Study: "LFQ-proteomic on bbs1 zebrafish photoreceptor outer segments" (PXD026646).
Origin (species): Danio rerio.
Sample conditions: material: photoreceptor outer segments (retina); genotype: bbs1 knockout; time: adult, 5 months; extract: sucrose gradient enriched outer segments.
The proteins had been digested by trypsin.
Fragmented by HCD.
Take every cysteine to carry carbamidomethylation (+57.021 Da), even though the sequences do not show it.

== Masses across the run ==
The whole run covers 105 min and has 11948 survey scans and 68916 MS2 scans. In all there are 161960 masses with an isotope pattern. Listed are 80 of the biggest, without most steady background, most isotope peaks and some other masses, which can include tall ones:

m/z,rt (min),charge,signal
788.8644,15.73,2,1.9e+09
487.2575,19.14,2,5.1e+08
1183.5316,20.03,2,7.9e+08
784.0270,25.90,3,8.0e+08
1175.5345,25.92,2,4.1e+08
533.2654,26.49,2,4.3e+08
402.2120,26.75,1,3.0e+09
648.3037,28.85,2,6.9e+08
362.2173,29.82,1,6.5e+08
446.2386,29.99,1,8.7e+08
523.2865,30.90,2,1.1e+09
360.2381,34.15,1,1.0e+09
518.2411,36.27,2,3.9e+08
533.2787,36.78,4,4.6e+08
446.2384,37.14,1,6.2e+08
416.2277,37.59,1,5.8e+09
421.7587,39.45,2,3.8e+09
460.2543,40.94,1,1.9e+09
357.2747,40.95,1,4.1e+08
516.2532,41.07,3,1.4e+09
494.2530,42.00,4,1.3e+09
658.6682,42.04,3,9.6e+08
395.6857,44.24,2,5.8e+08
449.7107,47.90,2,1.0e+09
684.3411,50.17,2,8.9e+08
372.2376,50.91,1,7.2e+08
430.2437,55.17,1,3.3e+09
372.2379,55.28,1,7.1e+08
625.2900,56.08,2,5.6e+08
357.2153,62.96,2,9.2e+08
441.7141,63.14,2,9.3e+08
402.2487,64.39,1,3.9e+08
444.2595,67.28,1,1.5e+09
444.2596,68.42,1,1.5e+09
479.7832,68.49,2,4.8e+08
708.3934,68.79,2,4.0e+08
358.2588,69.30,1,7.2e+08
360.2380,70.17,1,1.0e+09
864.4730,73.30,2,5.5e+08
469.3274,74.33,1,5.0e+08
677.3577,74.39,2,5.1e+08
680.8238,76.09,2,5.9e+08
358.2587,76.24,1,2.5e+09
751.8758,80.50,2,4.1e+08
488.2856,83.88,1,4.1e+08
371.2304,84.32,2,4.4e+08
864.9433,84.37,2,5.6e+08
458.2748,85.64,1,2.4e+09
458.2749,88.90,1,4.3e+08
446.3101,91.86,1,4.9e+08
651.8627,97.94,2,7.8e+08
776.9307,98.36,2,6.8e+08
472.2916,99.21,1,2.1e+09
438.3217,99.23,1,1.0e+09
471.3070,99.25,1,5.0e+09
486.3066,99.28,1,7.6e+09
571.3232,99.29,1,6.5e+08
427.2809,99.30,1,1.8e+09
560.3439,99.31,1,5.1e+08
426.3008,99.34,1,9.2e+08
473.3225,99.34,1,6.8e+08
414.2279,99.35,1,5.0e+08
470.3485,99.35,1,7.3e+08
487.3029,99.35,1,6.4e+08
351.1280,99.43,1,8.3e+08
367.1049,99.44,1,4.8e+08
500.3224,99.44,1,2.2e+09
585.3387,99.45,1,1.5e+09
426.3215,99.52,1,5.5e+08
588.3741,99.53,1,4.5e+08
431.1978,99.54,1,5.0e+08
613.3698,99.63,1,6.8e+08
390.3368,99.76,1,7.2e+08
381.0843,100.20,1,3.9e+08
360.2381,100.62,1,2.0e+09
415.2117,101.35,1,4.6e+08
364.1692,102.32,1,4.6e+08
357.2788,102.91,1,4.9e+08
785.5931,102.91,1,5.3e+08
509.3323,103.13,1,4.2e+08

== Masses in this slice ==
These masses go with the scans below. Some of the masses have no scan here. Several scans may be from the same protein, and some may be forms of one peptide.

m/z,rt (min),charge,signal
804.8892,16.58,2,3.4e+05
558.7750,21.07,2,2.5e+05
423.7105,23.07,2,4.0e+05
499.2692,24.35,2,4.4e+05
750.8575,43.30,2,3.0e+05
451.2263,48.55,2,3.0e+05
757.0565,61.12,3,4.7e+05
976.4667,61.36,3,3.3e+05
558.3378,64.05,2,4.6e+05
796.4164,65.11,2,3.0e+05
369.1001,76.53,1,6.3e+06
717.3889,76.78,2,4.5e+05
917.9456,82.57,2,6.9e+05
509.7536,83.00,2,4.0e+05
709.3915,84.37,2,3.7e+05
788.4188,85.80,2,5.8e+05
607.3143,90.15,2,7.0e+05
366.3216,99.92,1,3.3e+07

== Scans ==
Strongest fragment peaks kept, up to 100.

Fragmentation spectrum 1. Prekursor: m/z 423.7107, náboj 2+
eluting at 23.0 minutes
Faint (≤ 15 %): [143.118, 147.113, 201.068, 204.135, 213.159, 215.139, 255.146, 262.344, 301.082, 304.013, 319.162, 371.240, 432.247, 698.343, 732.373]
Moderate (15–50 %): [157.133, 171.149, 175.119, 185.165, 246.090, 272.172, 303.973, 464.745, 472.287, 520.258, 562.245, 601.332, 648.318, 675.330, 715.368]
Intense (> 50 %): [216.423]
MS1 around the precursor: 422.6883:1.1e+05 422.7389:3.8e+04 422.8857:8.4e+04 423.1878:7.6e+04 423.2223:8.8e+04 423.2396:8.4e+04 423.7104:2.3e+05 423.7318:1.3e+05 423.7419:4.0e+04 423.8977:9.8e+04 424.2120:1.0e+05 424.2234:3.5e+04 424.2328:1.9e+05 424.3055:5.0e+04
Leading candidate: MNETVPR
Assignment confidence: very strong, 99%
Other contenders: none
Interpreted peaks: 175.119 is y1 | 246.090 is b2 | 255.146 is y2-NH3 | 272.172 is y2 | 371.240 is y3 | 472.287 is y4 | 601.332 is y5 | 698.343 is y6-NH3 | 715.368 is y6

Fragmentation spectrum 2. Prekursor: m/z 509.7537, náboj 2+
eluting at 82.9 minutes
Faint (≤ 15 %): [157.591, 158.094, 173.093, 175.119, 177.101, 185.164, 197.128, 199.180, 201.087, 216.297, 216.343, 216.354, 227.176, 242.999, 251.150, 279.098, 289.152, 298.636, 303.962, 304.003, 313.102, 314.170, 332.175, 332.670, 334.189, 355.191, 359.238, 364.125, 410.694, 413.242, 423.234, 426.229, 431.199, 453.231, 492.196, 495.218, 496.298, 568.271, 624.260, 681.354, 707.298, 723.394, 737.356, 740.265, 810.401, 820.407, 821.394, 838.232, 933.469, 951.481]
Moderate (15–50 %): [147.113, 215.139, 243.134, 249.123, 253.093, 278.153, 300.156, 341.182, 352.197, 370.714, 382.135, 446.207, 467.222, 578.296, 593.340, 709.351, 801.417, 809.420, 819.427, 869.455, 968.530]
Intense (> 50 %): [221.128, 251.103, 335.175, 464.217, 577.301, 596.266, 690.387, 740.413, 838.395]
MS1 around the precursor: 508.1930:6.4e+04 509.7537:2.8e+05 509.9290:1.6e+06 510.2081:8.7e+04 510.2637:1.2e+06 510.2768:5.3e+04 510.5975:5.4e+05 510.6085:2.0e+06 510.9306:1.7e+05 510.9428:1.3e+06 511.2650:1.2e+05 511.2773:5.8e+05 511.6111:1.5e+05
Leading candidate: DYFGITFR
Assignment confidence: strong, 90%
Other contenders: none
Interpreted peaks: 158.094 is y1-NH3 | 175.119 is y1 | 251.103 is a2 | 279.098 is b2 | 423.234 is y3 | 593.340 is y5 | 596.266 is b5 | 740.413 is y6
Probable second peptide in the scan: TLHDELEIIEGMK (3+), giving 147.113 is y1 | 215.139 is b2 | 278.153 is y2 | 335.175 is y3 | 352.197 is b3 | 464.217 is y4 | 467.222 is b4 | 577.301 is y5 | 690.387 is y6 | 709.351 is b6 | 819.427 is y7 | 838.395 is b7 | 951.481 is b8

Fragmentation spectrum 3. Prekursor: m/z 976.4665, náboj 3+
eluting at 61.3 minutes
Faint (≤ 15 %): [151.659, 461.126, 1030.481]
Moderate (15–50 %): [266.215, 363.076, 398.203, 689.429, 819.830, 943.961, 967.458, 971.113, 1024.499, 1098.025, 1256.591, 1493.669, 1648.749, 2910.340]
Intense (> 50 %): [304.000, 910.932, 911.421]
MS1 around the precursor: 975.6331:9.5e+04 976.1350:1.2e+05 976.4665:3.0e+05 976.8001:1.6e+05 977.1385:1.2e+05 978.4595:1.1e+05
Leading candidate: SQSLTNTFNIPETPAAQHQSPSQDEAK selected as M+1
Assignment confidence: weak, 60%
Other contenders: something else - weak, 40%
Interpreted peaks: 398.203 is b4-H2O | 910.932 is y17++ | 967.458 is y18++ | 1024.499 is y19++ | 1098.025 is y20++ | 1493.669 is y14

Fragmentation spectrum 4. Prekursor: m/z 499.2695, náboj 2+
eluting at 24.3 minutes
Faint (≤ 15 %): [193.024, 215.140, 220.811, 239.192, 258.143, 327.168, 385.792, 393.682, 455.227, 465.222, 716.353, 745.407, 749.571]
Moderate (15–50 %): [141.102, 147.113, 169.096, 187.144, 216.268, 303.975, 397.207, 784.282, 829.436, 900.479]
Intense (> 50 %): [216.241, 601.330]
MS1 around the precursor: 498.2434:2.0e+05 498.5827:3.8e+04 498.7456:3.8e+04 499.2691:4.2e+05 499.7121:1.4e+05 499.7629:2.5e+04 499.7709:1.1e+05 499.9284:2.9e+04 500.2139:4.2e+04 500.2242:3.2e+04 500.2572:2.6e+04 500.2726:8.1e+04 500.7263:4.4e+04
Leading candidate: PALDPGTAQK
Assignment confidence: very strong, 99%
Other contenders: none
Interpreted peaks: 141.102 is a2 | 147.113 is y1 | 169.096 is b2 | 258.143 is y2-NH3 | 327.168 is int(PGTA) | 397.207 is b4 | 455.227 is int(PGTAQ) | 601.330 is y6 | 716.353 is y7 | 829.436 is y8 | 900.479 is y9

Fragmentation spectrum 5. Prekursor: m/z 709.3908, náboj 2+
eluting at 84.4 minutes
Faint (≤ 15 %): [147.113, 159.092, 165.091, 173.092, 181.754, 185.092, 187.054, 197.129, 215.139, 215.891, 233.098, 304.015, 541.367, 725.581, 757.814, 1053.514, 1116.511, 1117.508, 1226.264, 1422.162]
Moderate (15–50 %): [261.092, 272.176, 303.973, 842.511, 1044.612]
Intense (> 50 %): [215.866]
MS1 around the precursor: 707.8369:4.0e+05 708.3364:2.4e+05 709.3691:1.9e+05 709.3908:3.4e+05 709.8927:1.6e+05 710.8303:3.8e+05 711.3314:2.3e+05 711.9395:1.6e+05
Leading candidate: EMITTPGFPVVVK
Assignment confidence: strong, 90%
Other contenders: none
Interpreted peaks: 147.113 is y1 | 233.098 is a2 | 261.092 is b2 | 541.367 is y5 | 842.511 is y8 | 1044.612 is y10

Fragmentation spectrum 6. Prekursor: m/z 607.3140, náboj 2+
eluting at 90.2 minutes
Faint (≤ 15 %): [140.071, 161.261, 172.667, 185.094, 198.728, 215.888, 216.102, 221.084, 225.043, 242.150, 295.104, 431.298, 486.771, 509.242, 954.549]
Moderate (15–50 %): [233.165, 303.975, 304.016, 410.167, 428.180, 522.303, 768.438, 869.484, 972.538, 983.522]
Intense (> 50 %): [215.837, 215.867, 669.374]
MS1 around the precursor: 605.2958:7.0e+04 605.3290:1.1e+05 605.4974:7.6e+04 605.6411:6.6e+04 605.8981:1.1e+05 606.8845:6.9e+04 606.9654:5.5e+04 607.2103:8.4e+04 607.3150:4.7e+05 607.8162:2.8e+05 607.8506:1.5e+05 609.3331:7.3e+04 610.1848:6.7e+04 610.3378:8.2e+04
Leading candidate: ETNTVFSFLR
Assignment confidence: very strong, 99%
Other contenders: none
Interpreted peaks: 428.180 is b4-H2O | 522.303 is y4 | 669.374 is y5 | 768.438 is y6 | 869.484 is y7 | 983.522 is y8

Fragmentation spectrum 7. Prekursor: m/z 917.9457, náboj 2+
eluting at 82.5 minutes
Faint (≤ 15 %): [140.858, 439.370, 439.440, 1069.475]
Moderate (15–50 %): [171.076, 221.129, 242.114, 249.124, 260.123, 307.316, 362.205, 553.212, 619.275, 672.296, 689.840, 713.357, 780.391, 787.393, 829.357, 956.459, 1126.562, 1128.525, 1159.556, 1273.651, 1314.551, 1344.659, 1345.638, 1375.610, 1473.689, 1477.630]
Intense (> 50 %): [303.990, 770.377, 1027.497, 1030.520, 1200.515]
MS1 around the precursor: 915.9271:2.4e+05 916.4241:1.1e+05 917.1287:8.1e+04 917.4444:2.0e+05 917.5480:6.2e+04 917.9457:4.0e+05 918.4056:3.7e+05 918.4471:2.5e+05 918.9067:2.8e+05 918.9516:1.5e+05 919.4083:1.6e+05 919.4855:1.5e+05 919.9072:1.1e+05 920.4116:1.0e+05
Leading candidate: TFLEGGAEPAGLTEWEK
Assignment confidence: strong, 90%
Other contenders: none
Interpreted peaks: 221.129 is a2 | 249.124 is b2 | 362.205 is b3 | 787.393 is y6-H2O | 1030.520 is y9 | 1159.556 is y10 | 1344.659 is y13 | 1473.689 is y14

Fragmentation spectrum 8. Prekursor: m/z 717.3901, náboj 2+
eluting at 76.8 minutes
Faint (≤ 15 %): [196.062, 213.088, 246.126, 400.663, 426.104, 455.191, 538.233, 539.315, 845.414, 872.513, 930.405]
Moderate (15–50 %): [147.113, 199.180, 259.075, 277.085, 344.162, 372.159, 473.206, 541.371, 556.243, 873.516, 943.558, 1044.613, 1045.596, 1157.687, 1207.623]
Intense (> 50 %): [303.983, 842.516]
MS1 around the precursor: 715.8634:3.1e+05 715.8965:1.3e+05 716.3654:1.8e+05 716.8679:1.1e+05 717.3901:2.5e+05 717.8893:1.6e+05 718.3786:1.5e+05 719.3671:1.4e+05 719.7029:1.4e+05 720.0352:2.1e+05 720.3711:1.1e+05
Compared with scan 5, this peptide measures about 16.00 Da heavier. Recurring here: scan 5's y1, y5, y8 and y10. Moved by the same mass: scan 5's b2 to 277.085.
Leading candidate: EM[+15.9949]ITTPGFPVVVK
Assignment confidence: very strong, 99%
Other contenders: none
Interpreted peaks: 147.113 is y1 | 213.088 is b2-CH4SO | 259.075 is b2-H2O | 277.085 is b2 | 372.159 is b3-H2O | 473.206 is b4-H2O | 541.371 is y5 | 842.516 is y8 | 943.558 is y9 | 1044.613 is y10 | 1157.687 is y11

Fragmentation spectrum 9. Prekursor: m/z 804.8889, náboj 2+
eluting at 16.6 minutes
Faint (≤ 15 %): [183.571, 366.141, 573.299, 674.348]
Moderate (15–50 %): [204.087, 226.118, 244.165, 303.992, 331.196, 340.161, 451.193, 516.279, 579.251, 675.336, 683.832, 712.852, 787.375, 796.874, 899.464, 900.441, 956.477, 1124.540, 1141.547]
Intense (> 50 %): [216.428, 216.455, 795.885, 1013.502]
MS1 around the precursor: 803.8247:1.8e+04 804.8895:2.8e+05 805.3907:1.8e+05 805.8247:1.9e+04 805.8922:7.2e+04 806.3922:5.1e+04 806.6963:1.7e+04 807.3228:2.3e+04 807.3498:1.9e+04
Leading candidate: QGGPQQGGPQTGGQSPK
Assignment confidence: very strong, 99%
Other contenders: none
Interpreted peaks: 226.118 is int(PQ) | 244.165 is y2 | 331.196 is y3 | 340.161 is b4 | 451.193 is b5-NH3 | 516.279 is y5 | 573.299 is y6 | 579.251 is b6-NH3 | 674.348 is y7 | 683.832 is y14++ | 795.885 is p-H2O++ | 899.464 is y9 | 956.477 is y10 | 1013.502 is y11 | 1124.540 is y12-NH3 | 1141.547 is y12

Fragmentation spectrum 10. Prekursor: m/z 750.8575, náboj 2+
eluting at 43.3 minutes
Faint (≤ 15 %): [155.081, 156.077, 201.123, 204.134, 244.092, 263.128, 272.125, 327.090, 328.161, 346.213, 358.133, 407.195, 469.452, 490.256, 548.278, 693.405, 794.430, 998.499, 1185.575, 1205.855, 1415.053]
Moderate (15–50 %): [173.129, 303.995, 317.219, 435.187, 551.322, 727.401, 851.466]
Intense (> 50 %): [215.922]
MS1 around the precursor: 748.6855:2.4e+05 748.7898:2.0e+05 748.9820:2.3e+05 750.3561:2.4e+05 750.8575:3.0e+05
Leading candidate: SLDGEM[+15.9949]GTALYGAAK selected as M+1
Assignment confidence: strong, 90%
Other contenders: none
Interpreted peaks: 173.129 is a2 | 201.123 is b2 | 346.213 is y4 | 693.405 is y7 | 794.430 is y8 | 851.466 is y9 | 998.499 is y10

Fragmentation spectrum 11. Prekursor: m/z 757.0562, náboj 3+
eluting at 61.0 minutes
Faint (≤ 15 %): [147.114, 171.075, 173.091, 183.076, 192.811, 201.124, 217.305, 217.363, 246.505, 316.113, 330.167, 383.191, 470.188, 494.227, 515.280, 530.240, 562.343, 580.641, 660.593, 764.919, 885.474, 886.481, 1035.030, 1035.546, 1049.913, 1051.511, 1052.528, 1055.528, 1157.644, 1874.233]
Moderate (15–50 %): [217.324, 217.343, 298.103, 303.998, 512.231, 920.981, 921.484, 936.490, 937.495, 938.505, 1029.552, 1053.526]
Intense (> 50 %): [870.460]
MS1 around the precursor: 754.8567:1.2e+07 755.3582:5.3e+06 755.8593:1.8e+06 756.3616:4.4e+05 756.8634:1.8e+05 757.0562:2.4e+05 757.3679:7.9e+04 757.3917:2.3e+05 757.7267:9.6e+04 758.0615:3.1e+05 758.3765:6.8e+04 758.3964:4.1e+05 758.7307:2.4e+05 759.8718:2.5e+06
Leading candidate: EADLTPDEQLKPQTNISELK
Assignment confidence: strong, 90%
Other contenders: none
Interpreted peaks: 147.114 is y1 | 173.091 is a2 | 183.076 is b2-H2O | 298.103 is b3-H2O | 316.113 is b3 | 330.167 is int(DLT) | 470.188 is int(PDEQ) | 512.231 is b5-H2O | 515.280 is y9++ | 530.240 is b5 | 870.460 is y15++ | 920.981 is y16++ | 921.484 is y16++ M+1 | 1029.552 is y9 | 1035.030 is y18++ | 1053.526 is b19-NH3++ | 1157.644 is y10

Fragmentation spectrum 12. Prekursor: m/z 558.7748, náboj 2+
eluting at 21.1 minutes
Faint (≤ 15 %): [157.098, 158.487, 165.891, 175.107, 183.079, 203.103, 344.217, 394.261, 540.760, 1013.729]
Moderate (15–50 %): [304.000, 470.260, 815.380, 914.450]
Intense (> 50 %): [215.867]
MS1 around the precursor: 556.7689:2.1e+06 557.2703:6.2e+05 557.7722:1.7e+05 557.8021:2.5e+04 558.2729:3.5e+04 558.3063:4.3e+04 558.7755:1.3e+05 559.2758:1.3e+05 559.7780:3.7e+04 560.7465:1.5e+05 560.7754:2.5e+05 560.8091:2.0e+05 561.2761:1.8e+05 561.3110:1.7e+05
Leading candidate: TTVDETPPEK
Assignment confidence: strong, 90%
Other contenders: none
Interpreted peaks: 175.107 is a2 | 203.103 is b2 | 470.260 is y4 | 815.380 is y7 | 914.450 is y8

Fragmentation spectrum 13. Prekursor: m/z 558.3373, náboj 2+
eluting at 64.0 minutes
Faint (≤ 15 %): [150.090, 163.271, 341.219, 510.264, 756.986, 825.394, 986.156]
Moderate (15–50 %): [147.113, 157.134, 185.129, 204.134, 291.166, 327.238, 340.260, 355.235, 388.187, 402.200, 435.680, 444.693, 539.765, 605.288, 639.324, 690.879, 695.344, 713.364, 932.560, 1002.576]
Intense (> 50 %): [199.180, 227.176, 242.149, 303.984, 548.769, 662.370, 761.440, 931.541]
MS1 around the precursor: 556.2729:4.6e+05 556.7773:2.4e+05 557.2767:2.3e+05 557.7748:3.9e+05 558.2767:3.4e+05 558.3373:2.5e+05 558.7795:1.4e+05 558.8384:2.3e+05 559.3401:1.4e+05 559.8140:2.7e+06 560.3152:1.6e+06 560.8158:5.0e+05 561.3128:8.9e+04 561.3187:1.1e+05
Leading candidate: LAGLVSVTEVK
Assignment confidence: very strong, 99%
Other contenders: none
Interpreted peaks: 147.113 is y1 | 157.134 is a2 | 185.129 is b2 | 242.149 is b3 | 327.238 is a4 | 341.219 is int(AGLV) | 355.235 is b4 | 662.370 is y6 | 761.440 is y7 | 931.541 is y9 | 1002.576 is y10

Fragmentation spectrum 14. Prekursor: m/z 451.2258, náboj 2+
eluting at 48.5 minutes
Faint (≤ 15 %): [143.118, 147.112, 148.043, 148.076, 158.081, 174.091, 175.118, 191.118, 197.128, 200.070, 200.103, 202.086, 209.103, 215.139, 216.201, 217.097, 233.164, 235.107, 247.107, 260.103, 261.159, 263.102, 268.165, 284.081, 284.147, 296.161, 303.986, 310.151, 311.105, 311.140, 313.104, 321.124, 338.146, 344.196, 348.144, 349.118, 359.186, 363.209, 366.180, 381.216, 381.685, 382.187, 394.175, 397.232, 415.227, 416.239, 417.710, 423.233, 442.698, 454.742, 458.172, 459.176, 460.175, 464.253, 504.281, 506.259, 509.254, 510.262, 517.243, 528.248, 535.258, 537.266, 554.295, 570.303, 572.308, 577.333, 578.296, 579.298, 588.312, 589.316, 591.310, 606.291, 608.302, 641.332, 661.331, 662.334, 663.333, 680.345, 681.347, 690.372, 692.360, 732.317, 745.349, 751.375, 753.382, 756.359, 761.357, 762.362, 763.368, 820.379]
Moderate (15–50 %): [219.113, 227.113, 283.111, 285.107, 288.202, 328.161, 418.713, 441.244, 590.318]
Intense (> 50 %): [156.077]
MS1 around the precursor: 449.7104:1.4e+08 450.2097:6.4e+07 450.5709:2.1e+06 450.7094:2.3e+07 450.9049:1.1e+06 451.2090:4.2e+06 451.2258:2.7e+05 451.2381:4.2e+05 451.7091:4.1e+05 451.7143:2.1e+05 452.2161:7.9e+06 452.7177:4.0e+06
Leading candidate: unassigned

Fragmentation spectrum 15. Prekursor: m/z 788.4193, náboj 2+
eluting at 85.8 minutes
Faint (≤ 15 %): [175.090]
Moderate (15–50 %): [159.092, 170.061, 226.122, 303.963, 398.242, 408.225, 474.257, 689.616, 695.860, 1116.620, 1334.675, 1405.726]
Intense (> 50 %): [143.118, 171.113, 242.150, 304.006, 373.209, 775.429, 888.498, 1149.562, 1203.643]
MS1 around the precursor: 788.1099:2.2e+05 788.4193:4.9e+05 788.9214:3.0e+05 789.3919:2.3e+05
Leading candidate: GIAMSDLITTVTPEK
Assignment confidence: very strong, 99%
Other contenders: none
Interpreted peaks: 143.118 is a2 | 171.113 is b2 | 242.150 is b3 | 373.209 is y3 | 474.257 is y4 | 775.429 is y7 | 888.498 is y8 | 1116.620 is y10 | 1203.643 is b12 | 1334.675 is y12 | 1405.726 is y13

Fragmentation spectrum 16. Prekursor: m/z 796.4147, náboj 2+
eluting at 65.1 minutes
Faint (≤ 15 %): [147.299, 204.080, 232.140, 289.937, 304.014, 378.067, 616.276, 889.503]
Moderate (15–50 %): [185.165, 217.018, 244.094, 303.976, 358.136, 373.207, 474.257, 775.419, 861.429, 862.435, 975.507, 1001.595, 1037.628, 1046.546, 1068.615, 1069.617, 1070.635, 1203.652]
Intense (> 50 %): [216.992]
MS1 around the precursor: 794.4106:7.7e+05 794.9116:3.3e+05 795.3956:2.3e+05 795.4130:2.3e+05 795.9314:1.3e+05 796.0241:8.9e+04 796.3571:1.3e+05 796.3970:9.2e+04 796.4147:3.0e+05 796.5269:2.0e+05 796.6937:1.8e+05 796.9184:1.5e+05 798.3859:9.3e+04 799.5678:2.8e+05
Relative to scan 15, the neutral mass is about 15.99 Da heavier. Recurring here: that scan's y3, y4 and y7.
Leading candidate: GIAM[+15.9949]SDLITTVTPEK
Assignment confidence: strong, 90%
Other contenders: none
Interpreted peaks: 373.207 is y3 | 474.257 is y4 | 775.419 is y7 | 1001.595 is y9 | 1203.652 is y11

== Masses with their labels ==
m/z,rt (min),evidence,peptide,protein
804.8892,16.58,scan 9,QGGPQQGGPQTGGQSPK,syn1
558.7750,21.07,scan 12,TTVDETPPEK,epb41l3a
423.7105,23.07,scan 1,MNETVPR,syn1
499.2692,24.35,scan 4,PALDPGTAQK,ciapin1
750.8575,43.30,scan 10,SLDGEM[+15.9949]GTALYGAAK selected as M+1,epb41l3a
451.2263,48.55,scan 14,unlabelled,-
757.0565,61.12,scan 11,EADLTPDEQLKPQTNISELK,epb41l3a
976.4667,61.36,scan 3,SQSLTNTFNIPETPAAQHQSPSQDEAK selected as M+1 (uncertain),"syn1, if the peptide is right"
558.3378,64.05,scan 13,LAGLVSVTEVK,ciapin1
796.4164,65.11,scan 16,GIAM[+15.9949]SDLITTVTPEK,epb41l3a
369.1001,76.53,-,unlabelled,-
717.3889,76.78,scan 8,EM[+15.9949]ITTPGFPVVVK,syn1
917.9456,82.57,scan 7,TFLEGGAEPAGLTEWEK,epb41l3a
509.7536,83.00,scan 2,DYFGITFR,epb41l3a
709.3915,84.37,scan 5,EMITTPGFPVVVK,syn1
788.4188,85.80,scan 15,GIAMSDLITTVTPEK,epb41l3a
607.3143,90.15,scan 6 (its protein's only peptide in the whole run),ETNTVFSFLR,sh3bgrl2 (rests on one peptide)
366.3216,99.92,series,"likely a PEG-type polymer or detergent, one of a series with steps of C2H4O",-

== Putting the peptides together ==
- Scans 1, 5, 8 and 9: 3 peptides of Synapsin-1 (syn1, B0UXI4). These scans cover residues 235-247, 392-398 and 518-534 of its 670 residues. Scan 3 may belong here too.
- Scans 2, 7, 10, 11, 12, 15 and 16: 6 peptides of Band 4.1-like protein 3a isoform X6 (epb41l3a, A0AC58IQ69). These scans cover residues 129-136, 423-452, 552-571, 573-589 and 753-762 of its 1162 residues.
- Scans 4 and 13: 2 peptides of Anamorsin (ciapin1, Q6AZB3). These scans cover residues 119-129 and 186-195 of its 311 residues.